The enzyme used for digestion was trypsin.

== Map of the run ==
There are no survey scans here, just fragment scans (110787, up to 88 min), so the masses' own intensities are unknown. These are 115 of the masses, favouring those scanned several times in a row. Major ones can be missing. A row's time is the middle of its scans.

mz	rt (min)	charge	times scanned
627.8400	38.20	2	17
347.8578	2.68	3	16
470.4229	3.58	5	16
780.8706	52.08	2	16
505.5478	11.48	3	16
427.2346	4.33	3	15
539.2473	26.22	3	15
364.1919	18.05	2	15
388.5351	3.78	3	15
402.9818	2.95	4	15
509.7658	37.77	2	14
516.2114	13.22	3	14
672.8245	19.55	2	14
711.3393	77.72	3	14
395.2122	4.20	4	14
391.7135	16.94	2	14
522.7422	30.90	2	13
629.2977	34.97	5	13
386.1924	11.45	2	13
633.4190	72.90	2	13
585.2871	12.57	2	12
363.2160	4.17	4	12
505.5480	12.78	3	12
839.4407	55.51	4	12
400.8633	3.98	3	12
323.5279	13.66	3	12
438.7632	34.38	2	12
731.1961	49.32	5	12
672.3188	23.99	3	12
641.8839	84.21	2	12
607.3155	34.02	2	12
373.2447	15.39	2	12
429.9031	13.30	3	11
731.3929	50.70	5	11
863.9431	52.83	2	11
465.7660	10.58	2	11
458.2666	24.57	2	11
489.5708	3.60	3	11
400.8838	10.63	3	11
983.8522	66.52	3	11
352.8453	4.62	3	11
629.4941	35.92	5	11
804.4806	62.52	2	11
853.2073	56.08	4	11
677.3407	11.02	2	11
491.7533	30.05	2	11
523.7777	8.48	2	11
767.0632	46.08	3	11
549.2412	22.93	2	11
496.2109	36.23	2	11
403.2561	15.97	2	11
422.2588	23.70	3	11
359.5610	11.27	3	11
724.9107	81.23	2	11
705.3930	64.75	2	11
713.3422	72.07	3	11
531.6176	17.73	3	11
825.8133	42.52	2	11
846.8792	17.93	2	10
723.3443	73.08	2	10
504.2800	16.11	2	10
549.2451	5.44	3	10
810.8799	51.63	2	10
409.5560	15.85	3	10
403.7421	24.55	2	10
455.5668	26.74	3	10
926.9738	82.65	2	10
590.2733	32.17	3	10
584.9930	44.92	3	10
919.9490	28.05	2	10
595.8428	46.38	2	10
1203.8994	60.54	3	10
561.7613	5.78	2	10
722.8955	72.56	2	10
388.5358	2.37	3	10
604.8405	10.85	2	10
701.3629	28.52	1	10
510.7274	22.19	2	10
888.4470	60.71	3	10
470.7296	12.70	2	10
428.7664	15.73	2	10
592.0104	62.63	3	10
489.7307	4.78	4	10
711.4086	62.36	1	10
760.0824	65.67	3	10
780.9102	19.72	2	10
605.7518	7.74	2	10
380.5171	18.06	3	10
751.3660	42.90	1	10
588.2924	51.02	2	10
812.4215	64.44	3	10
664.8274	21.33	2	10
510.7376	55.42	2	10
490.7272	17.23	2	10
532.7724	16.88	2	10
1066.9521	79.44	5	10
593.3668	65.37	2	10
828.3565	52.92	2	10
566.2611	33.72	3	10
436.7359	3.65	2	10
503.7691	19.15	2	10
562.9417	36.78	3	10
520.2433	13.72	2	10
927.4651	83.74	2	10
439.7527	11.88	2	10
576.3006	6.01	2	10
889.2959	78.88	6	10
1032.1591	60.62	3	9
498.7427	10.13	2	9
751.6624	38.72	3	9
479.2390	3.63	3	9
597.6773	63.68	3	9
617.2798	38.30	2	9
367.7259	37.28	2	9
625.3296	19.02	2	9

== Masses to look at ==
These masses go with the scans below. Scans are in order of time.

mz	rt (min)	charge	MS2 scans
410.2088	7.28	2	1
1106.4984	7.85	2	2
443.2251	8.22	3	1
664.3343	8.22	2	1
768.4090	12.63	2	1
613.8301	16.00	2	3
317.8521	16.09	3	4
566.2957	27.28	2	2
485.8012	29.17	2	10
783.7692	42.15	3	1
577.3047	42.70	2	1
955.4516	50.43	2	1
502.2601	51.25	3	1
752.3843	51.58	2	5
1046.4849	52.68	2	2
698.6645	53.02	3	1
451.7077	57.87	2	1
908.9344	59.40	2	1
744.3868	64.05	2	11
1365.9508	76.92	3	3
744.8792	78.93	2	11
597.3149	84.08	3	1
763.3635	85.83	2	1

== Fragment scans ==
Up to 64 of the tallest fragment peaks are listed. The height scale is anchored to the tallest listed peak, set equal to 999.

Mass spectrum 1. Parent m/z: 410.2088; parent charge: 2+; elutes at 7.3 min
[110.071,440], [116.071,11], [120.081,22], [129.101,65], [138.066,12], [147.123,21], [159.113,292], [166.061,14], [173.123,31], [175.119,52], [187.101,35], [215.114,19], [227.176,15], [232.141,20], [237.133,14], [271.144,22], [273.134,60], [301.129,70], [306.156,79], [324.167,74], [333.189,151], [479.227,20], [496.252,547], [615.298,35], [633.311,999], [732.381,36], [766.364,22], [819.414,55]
Leading candidate: SVHYTGR, 99%
Matched peaks:
633.311,y5
496.252,y4
110.071,imm H
159.113,a2
333.189,y3
306.156,b3-H2O
324.167,b3
301.129,int(HY)
273.134,int(HY-CO)
819.414,parent
175.119,y1
732.381,y6
615.298,y5-H2O
232.141,y2
479.227,y4-NH3
215.114,y2-NH3
237.133,int(VH)

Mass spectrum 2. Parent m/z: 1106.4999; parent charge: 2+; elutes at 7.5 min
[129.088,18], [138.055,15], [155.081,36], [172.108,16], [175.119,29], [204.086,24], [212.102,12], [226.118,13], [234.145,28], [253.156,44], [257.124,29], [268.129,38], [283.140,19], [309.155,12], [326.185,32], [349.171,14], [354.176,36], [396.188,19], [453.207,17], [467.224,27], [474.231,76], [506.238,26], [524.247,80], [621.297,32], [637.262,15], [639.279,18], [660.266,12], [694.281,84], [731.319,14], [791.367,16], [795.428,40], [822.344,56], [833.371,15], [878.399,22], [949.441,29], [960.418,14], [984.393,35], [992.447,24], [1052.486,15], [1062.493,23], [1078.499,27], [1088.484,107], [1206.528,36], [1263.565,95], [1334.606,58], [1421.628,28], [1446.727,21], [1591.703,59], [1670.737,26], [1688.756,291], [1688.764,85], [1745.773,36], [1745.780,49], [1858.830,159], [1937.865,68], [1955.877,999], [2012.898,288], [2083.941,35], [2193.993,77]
Leading candidate: unidentified

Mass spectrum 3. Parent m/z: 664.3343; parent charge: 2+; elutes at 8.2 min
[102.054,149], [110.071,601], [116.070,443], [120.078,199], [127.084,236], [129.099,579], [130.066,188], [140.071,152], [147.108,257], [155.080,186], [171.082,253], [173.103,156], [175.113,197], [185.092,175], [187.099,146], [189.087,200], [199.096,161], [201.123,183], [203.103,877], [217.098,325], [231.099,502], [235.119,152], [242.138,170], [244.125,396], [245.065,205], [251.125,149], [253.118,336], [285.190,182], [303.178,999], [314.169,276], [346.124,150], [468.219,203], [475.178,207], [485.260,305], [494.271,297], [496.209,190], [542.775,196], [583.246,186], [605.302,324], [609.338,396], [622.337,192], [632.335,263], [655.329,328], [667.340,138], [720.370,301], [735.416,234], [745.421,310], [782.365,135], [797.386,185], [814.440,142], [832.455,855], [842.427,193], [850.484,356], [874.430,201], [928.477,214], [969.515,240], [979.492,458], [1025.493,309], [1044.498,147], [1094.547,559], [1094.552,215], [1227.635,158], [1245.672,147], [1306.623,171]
Leading candidate: SGVDHSLTLDQR, 99%
Matched peaks:
303.178,y2
832.455,y7
110.071,imm H
244.125,b3
655.329,parent-H2O^2+
745.421,y6
1025.493,b10
485.260,y8^2+
632.335,y5
969.515,y8
468.219,a5
542.775,y9^2+
496.209,b5
583.246,b6
797.386,b8
814.440,y7-H2O

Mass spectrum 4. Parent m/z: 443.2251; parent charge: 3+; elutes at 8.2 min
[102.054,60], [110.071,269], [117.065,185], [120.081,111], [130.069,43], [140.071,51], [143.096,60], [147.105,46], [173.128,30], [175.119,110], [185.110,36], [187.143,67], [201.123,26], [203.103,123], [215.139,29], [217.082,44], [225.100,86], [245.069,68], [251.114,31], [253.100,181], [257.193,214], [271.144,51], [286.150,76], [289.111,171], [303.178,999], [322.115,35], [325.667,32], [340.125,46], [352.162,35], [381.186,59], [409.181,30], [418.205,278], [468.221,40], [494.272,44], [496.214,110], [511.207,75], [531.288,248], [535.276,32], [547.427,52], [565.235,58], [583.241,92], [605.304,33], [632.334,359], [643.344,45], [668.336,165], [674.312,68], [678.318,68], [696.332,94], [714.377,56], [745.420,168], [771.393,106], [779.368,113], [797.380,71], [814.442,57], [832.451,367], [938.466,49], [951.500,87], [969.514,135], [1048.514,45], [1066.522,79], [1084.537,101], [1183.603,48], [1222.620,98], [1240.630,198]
Same neutral mass as scan 3, at another charge and at about the same time. Shared peaks include scan 3's b5, b6, b8, y2, y5, y6, y7 and y8.
Leading candidate: SGVDHSLTLDQR, 99%
Matched peaks:
303.178,y2
832.451,y7
632.334,y5
418.205,y3
110.071,imm H
531.288,y4
1240.630,y11
117.065,a2
745.420,y6
668.336,a7
969.514,y8
779.368,b8-H2O
175.119,y1
496.214,b5
1084.537,y9
1222.620,y11-H2O
696.332,b7
583.241,b6
951.500,y8-H2O
225.100,int(HS)
1066.522,y9-H2O
286.150,y2-NH3
797.380,b8
678.318,b7-H2O
187.143,int(LT-CO)
565.235,b6-H2O
814.442,y7-H2O
1183.603,y10
340.125,int(DHS)
468.221,a5
352.162,int(VDH)
322.115,int(DHS-H2O)
409.181,int(GVDH)
173.128,int(SL-CO)
215.139,int(LT)
201.123,int(SL)

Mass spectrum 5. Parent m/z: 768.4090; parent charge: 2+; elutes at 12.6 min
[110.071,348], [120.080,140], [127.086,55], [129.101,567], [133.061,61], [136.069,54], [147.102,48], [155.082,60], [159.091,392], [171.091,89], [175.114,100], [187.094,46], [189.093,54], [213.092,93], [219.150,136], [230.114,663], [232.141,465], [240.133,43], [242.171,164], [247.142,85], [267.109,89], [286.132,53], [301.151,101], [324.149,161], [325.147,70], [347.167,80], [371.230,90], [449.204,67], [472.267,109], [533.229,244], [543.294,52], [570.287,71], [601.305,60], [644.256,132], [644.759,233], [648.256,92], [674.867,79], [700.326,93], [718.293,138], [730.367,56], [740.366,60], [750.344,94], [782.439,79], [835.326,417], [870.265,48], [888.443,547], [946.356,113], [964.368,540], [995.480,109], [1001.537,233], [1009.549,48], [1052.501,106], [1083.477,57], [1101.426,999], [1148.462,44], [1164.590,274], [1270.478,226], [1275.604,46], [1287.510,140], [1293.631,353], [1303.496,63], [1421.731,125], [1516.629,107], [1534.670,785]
Leading candidate: LKEYIGTEEPTVR via the M+1 peak, 99%
Matched peaks:
888.443,y8
1293.631,y11
1164.590,y10
1001.537,y9
1421.731,y12
371.230,b3
730.367,y6

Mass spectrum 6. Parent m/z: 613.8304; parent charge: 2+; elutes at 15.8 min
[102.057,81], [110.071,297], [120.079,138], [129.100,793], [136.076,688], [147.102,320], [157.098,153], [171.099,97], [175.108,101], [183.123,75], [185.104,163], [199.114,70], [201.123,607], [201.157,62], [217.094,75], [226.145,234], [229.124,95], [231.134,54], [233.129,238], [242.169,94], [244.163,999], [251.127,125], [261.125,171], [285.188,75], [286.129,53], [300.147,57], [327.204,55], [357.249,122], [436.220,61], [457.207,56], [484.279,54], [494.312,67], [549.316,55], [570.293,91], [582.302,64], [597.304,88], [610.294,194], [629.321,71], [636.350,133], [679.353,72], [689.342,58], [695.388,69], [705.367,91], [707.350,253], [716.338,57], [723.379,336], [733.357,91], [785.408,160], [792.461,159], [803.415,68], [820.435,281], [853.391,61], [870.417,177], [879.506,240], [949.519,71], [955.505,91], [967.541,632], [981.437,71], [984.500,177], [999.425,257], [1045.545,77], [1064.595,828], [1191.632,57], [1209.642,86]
Leading candidate: YPSSANLHLPK, 99%
Matched peaks:
244.163,y2
136.076,imm Y
110.071,imm H
879.506,y8
233.129,a2
870.417,b8
261.125,b2
792.461,y7
357.249,y3
570.293,int(PSSANL)
733.357,b7
949.519,y9-NH3
494.312,y4
853.391,b8-NH3
716.338,b7-NH3
457.207,int(PSSAN)

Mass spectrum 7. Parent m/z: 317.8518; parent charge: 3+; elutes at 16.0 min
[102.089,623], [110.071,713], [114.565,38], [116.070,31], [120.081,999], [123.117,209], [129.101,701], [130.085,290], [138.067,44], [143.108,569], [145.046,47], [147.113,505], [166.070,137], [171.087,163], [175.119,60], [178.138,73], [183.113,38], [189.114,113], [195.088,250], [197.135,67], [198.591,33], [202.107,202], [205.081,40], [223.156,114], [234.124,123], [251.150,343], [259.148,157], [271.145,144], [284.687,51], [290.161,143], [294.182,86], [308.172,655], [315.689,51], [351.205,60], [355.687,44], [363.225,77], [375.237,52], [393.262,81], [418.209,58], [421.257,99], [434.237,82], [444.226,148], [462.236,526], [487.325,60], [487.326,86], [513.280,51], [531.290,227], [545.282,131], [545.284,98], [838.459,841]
Leading candidate: LHGLPT[-18.0106]GFK, 90%
Matched peaks:
120.081,imm F
838.459,y8
110.071,imm H
129.101,y1-H2O
308.172,b3
147.113,y1
251.150,b2
130.085,y1-NH3
195.088,int(HG)
531.290,y5
290.161,b3-H2O
223.156,a2
421.257,b4
294.182,y2
434.237,y4
393.262,a4
351.205,y3
513.280,y5-H2O

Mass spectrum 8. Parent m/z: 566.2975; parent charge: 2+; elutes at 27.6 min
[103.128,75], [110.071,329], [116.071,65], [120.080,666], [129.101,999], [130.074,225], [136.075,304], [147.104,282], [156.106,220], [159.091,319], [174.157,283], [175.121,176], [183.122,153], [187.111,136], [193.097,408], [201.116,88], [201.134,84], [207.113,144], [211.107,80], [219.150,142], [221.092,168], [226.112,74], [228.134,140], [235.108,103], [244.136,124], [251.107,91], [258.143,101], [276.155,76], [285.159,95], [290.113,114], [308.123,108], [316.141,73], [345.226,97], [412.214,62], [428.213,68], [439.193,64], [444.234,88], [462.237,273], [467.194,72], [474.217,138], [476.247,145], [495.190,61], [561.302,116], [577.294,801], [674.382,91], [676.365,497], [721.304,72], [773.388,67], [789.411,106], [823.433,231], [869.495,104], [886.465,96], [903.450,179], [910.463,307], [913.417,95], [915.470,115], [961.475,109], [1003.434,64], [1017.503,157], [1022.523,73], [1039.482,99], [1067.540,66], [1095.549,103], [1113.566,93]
Leading candidate: LNNDLVWEK via the M+1 peak, 99%
Matched peaks:
129.101,y1-H2O
159.091,imm W
462.237,y3
903.450,y7
1017.503,y8
228.134,b2
561.302,y4
789.411,y6
258.143,y2-H2O
674.382,y5
211.107,b2-NH3
276.155,y2
439.193,b4-H2O

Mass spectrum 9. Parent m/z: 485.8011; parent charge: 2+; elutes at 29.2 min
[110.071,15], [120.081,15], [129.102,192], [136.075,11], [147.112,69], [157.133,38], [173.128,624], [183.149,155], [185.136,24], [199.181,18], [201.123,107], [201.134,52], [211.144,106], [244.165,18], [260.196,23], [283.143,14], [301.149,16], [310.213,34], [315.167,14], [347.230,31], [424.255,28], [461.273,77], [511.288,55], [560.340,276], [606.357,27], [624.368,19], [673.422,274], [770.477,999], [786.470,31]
Leading candidate: TVPLVNSLK, 99%
Matched peaks:
770.477,y7
173.128,a2
560.340,y5
673.422,y6
129.102,y1-H2O
183.149,int(PL-CO)
201.123,b2
211.144,int(PL)
461.273,y4
147.112,y1
511.288,int(PLVNS)
310.213,int(VPL)
347.230,y3
424.255,int(PLVN)
606.357,b6-H2O
260.196,y2
624.368,b6
301.149,int(VNS)
315.167,int(NSL)

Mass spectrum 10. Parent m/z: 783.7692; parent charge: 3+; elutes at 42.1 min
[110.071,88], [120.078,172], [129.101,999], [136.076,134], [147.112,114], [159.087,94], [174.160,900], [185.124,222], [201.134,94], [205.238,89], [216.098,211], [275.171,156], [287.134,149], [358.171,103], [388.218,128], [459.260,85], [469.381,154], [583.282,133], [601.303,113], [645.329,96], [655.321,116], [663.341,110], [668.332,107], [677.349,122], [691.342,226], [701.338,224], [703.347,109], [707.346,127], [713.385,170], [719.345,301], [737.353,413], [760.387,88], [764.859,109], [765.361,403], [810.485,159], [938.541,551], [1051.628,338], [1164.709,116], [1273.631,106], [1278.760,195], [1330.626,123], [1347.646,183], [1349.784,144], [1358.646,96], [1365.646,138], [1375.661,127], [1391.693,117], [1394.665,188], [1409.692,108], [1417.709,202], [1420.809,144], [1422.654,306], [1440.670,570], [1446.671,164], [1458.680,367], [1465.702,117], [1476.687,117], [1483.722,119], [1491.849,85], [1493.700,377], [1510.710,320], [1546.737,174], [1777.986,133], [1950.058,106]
Leading candidate: LASQATTNAAAANLLGAHTLAIGAK, 99%
Matched peaks:
129.101,y1-H2O
938.541,y10
1051.628,y11
1278.760,y13
810.485,y8
275.171,y3
1420.809,y15
1349.784,y14
1777.986,y19
1164.709,y12
147.112,y1
1950.058,y21
110.071,imm H
1491.849,y16

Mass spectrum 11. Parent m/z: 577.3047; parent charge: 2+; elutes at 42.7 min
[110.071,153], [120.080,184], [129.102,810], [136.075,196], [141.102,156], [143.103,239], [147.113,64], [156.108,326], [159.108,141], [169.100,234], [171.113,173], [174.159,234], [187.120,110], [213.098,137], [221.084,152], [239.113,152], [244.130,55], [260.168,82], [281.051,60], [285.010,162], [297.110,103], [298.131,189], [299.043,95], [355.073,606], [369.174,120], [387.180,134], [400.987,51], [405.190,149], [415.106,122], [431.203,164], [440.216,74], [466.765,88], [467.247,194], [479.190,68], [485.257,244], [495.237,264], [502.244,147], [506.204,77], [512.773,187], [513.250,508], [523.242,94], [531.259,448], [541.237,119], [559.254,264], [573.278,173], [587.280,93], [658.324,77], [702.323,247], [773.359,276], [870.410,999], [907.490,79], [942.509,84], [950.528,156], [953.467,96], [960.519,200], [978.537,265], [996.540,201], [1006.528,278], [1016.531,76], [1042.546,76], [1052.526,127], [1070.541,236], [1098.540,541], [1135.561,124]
Leading candidate: GLIPAEAAFAGH, 99%
Matched peaks:
870.410,y9
773.359,y8
702.323,y7
120.080,imm F
171.113,b2
573.278,y6
431.203,y4
110.071,imm H
502.244,y5
213.098,y2
387.180,y8^2+
369.174,int(PAEA)
587.280,int(PAEAAF)
440.216,int(PAEAA)

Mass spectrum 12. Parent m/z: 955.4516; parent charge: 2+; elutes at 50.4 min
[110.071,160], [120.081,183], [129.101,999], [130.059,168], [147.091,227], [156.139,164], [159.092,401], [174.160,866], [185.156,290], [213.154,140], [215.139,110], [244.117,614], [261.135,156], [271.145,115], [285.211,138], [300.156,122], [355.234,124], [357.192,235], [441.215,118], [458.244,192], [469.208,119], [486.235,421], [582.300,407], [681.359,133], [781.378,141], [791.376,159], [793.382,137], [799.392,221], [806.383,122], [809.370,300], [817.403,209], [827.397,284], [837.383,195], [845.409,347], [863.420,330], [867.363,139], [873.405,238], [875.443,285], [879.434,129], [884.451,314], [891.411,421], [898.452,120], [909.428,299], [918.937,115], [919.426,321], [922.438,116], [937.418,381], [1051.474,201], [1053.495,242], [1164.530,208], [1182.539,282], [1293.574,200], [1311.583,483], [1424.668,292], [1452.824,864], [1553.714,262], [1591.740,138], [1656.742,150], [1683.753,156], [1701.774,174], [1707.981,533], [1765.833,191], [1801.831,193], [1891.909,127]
Leading candidate: WGLEIEEDQEVHALGGQ, 90%
Matched peaks:
1311.583,y12
486.235,b4
582.300,y6
159.092,imm W
1424.668,y13
1182.539,y11
1553.714,y14
1053.495,y10
873.405,b16-H2O^2+
357.192,b3
1164.530,y11-H2O
1293.574,y12-H2O
110.071,imm H
793.382,y8-NH3
300.156,int(GLE)

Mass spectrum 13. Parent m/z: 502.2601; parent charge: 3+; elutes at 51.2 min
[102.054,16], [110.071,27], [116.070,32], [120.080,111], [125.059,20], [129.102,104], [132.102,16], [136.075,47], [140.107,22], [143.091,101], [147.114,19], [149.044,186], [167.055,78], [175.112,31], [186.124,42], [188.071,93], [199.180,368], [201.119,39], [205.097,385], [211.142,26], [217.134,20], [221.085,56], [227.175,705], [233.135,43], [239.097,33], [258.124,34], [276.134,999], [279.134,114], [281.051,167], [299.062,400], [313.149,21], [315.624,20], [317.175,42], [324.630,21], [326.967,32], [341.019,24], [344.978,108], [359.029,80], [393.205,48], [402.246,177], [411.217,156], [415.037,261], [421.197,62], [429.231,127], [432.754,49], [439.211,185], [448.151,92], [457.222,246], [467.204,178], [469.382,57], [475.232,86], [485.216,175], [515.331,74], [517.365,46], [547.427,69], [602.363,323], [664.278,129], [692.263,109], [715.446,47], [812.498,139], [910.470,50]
Leading candidate: NGEM[+15.9949]PFPISLAVGR via the M+1 peak, 90%
Matched peaks:
602.363,y6
402.246,y4
812.498,y8
120.080,imm F
448.151,b4
515.331,y5
715.446,y7
102.054,imm E

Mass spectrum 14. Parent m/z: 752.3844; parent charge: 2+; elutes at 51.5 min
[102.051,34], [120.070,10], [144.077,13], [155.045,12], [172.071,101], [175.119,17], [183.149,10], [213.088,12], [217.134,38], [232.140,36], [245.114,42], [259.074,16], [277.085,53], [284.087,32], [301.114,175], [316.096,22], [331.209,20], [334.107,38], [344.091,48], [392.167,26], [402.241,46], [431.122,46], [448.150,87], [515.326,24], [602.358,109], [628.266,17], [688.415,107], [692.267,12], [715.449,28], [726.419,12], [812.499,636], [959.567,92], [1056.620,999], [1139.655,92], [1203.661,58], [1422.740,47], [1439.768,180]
Leading candidate: NGEM[+15.9949]PFPISLAVGR, 99%
Matched peaks:
1056.620,y10
812.499,y8
301.114,b3
602.358,y6
172.071,b2
959.567,y9
1139.655,y11-CH4SO
448.150,b4
1203.661,y11
277.085,int(EM[+15.9949])
431.122,b4-NH3
334.107,int(GEM[+15.9949])
232.140,y2
284.087,b3-NH3
715.449,y7
392.167,int(M[+15.9949]PF)
515.326,y5
316.096,int(GEM[+15.9949]-H2O)
331.209,y3
175.119,y1
259.074,int(EM[+15.9949]-H2O)
144.077,a2
155.045,b2-NH3
692.267,b6

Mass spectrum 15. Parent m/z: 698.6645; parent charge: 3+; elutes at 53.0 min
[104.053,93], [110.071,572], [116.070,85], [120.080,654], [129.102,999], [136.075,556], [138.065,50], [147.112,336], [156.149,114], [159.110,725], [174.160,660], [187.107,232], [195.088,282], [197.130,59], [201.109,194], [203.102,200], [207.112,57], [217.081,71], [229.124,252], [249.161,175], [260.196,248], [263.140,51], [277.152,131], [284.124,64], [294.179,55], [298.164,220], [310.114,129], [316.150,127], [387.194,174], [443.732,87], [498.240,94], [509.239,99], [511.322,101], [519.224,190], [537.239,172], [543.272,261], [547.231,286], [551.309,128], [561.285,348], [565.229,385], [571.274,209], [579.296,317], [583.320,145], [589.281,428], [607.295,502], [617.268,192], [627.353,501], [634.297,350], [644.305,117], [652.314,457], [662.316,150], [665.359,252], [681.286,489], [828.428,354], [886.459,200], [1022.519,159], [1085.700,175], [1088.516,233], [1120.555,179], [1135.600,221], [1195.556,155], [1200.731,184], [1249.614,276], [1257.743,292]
Leading candidate: SVEAINNFEEMYNYQLK via the M+2 peak, 98%
Matched peaks:
129.102,y1-H2O
159.110,a2
120.080,imm F
136.075,imm Y
828.428,y6
147.112,y1
665.359,y5
260.196,y2
1088.516,y8
187.107,b2
387.194,b4
551.309,y4
316.150,b3
104.053,imm M

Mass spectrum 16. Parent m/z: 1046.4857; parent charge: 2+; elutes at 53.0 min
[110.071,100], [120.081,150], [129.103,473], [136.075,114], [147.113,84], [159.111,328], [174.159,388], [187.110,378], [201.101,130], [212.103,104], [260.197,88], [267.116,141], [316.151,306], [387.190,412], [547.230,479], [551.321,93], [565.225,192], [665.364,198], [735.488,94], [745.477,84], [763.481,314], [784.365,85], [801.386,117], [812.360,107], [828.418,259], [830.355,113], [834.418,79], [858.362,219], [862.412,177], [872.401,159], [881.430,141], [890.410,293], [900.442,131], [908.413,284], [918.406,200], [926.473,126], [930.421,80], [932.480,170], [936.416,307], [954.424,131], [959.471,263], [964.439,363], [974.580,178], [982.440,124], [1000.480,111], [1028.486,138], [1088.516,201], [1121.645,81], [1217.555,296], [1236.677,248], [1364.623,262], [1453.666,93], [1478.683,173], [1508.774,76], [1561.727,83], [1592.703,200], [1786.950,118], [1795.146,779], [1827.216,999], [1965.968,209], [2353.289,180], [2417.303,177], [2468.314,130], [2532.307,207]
Leading candidate: SVEAINNFEEMYNYQLK, 99%
Matched peaks:
129.103,y1-H2O
387.190,b4
187.110,b2
159.111,a2
316.151,b3
1217.555,y9
959.471,y7
1364.623,y10
828.418,y6
1088.516,y8
1592.703,y12
665.364,y5
1478.683,y11
120.081,imm F
136.075,imm Y
551.321,y4
260.197,y2
147.113,y1

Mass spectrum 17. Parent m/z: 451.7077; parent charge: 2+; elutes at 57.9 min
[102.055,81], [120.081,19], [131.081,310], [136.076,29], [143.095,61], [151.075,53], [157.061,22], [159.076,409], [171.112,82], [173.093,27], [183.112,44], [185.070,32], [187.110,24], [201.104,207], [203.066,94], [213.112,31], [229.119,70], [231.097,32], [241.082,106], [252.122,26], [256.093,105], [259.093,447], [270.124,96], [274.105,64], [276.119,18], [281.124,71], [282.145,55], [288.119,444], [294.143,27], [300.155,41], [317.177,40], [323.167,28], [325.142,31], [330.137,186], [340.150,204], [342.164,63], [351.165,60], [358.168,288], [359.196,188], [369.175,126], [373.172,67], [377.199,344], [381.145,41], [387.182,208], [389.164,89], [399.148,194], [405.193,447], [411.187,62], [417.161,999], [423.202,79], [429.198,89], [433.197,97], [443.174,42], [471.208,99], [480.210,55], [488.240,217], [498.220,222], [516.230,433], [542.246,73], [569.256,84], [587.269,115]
Leading candidate: AVEESAEPA, 99%
Matched peaks:
516.230,b5
498.220,b5-H2O
387.182,y4
369.175,y4-H2O
587.269,b6
429.198,b4
569.256,b6-H2O
171.112,b2
102.055,imm E
411.187,b4-H2O
282.145,b3-H2O
300.155,b3
187.110,y2

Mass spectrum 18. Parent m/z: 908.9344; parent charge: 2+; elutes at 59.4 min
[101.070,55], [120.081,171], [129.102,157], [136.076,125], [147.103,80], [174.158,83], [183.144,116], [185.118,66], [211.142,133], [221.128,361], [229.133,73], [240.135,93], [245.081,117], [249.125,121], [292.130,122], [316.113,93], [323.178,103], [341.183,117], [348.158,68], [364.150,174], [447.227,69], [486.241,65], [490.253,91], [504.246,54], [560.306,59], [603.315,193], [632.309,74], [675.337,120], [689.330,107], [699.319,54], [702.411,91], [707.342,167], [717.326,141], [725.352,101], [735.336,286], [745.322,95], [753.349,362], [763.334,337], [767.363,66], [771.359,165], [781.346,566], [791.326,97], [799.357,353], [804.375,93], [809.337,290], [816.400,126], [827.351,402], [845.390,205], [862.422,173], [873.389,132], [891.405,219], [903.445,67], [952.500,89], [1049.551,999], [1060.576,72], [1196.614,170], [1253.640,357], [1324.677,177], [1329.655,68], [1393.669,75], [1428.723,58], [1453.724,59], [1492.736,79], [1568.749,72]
Leading candidate: TFDEAGFPSYVLDEVK, 99%
Matched peaks:
1049.551,y9
221.128,a2
1253.640,y11
1324.677,y12
364.150,b3
120.081,imm F
1196.614,y10
129.102,y1-H2O
136.076,imm Y
249.125,b2
675.337,int(PSYVLD)
316.113,int(DEA)
702.411,y6
490.253,y4
952.500,y8
1568.749,y14
447.227,int(PSYV)
348.158,int(PSY)
560.306,int(PSYVL)
1453.724,y13

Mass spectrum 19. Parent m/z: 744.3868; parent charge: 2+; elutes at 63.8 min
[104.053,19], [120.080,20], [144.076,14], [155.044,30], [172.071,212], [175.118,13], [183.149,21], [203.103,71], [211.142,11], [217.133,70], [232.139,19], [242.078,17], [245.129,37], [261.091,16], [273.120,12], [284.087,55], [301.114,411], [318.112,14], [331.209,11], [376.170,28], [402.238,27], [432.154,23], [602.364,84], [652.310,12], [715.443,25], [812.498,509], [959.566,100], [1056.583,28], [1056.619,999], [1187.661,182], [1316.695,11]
Relative to scan 14, the neutral mass is about 16.00 Da lighter. The peaks in common include scan 14's y1, y2, y3, y6, y7, y8, y9 and y10. Shifted by that mass: that scan's b4 to 432.154, y11 to 1187.661.
Leading candidate: NGEMPFPISLAVGR, 99%
Matched peaks:
1056.619,y10
812.498,y8
301.114,b3
172.071,b2
1187.661,y11
959.566,y9
602.364,y6
217.133,int(PF-CO)
284.087,b3-NH3
245.129,int(PF)
155.044,b2-NH3
376.170,int(MPF)
715.443,y7
432.154,b4
183.149,int(PI-CO)
120.080,imm F
232.139,y2
104.053,imm M
261.091,int(EM)
318.112,int(GEM)
144.076,a2
175.118,y1
273.120,a3
1316.695,y12
211.142,int(PI)
331.209,y3

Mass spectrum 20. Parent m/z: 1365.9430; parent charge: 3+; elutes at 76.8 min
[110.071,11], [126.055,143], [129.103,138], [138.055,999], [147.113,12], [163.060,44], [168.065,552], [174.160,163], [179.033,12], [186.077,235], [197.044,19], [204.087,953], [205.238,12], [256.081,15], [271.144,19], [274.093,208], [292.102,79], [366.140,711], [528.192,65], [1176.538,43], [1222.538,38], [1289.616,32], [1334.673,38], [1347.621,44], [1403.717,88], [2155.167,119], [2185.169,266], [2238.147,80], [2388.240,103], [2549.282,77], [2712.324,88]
Leading candidate: not identified

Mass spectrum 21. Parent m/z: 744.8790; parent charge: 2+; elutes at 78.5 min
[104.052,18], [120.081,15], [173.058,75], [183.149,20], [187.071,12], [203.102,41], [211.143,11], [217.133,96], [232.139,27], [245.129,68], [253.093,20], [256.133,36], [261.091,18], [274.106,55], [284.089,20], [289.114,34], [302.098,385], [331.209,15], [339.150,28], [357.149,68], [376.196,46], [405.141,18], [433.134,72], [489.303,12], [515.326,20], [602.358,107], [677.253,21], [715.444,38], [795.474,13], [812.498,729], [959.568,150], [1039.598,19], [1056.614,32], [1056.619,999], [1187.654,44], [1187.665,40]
Relative to scan 19, this peptide measures about 0.98 Da heavier. Shared peaks include that scan's y2, y3, y6, y7, y8, y9, y10 and y11. Moved by the same mass: that scan's b2 to 173.058, b3 to 302.098, b4 to 433.134.
Leading candidate: N[+0.9840]GEMPFPISLAVGR, 98%
Matched peaks:
1056.619,y10
812.498,y8
302.098,b3
959.568,y9
602.358,y6
217.133,int(PF-CO)
173.058,b2
433.134,b4
245.129,int(PF)
274.106,a3
1187.665,y11
715.444,y7
232.139,y2
677.253,b6
515.326,y5
284.089,b3-H2O
183.149,int(PI-CO)
1039.598,y10-NH3
104.052,imm M
405.141,a4
261.091,int(EM)
120.081,imm F
331.209,y3
795.474,y8-NH3
187.071,int(GE)
211.143,int(PI)

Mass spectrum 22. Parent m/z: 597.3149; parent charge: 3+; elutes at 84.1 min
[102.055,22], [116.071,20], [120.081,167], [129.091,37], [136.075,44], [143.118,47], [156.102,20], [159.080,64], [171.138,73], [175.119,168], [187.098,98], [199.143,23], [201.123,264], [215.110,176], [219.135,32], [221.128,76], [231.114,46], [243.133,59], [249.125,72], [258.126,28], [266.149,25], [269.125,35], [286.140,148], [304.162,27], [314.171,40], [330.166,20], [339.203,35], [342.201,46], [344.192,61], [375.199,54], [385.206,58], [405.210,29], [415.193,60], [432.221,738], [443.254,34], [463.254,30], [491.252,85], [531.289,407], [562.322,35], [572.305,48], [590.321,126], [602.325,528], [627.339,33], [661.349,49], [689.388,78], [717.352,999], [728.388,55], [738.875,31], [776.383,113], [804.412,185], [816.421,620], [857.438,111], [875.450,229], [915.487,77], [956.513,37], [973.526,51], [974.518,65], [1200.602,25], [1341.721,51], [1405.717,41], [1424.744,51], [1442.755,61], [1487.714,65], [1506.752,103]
Leading candidate: FTLEVVDAVVDAVGAER, 99%
Matched peaks:
717.352,y7
432.221,y4
816.421,y8
602.325,y6
531.289,y5
875.450,b8
804.412,b7
175.119,y1
120.081,imm F
286.140,int(VDA)
590.321,b5
857.438,b8-H2O
491.252,b4
689.388,b6
915.487,y9
221.128,a2
249.125,b2
974.518,b9
415.193,y4-NH3
243.133,int(LE)
385.206,int(VVDA)
375.199,y3
572.305,b5-H2O
342.201,int(LEV)
231.114,b2-H2O
314.171,int(VVD)
956.513,b9-H2O
562.322,a5
463.254,a4
304.162,y2
266.149,y5^2+
199.143,int(VV)
102.055,imm E

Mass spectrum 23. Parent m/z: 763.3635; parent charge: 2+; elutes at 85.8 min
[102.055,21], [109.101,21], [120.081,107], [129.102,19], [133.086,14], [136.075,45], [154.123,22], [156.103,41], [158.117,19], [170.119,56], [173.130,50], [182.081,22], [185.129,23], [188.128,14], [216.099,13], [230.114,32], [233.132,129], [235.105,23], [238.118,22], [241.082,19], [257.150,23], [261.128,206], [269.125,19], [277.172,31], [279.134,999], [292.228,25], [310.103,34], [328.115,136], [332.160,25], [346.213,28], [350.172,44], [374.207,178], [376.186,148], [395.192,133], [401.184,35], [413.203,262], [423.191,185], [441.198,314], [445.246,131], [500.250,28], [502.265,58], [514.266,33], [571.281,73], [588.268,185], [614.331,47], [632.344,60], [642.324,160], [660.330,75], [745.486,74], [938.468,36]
Leading candidate: none found

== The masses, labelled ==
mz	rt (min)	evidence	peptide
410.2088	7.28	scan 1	SVHYTGR
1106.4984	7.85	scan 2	unknown
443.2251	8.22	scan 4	SGVDHSLTLDQR
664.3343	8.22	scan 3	SGVDHSLTLDQR
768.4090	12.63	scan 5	LKEYIGTEEPTVR via the M+1 peak
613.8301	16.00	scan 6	YPSSANLHLPK
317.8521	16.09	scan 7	LHGLPT[-18.0106]GFK
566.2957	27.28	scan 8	LNNDLVWEK via the M+1 peak
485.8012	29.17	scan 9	TVPLVNSLK
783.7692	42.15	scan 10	LASQATTNAAAANLLGAHTLAIGAK
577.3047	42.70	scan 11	GLIPAEAAFAGH
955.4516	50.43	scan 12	WGLEIEEDQEVHALGGQ
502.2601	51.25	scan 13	NGEM[+15.9949]PFPISLAVGR via the M+1 peak
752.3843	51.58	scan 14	NGEM[+15.9949]PFPISLAVGR
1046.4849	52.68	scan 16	SVEAINNFEEMYNYQLK
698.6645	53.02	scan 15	SVEAINNFEEMYNYQLK via the M+2 peak
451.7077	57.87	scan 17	AVEESAEPA
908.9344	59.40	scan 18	TFDEAGFPSYVLDEVK
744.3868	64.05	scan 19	NGEMPFPISLAVGR
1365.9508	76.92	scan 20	unknown
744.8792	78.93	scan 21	N[+0.9840]GEMPFPISLAVGR
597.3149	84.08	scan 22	FTLEVVDAVVDAVGAER
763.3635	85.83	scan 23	unknown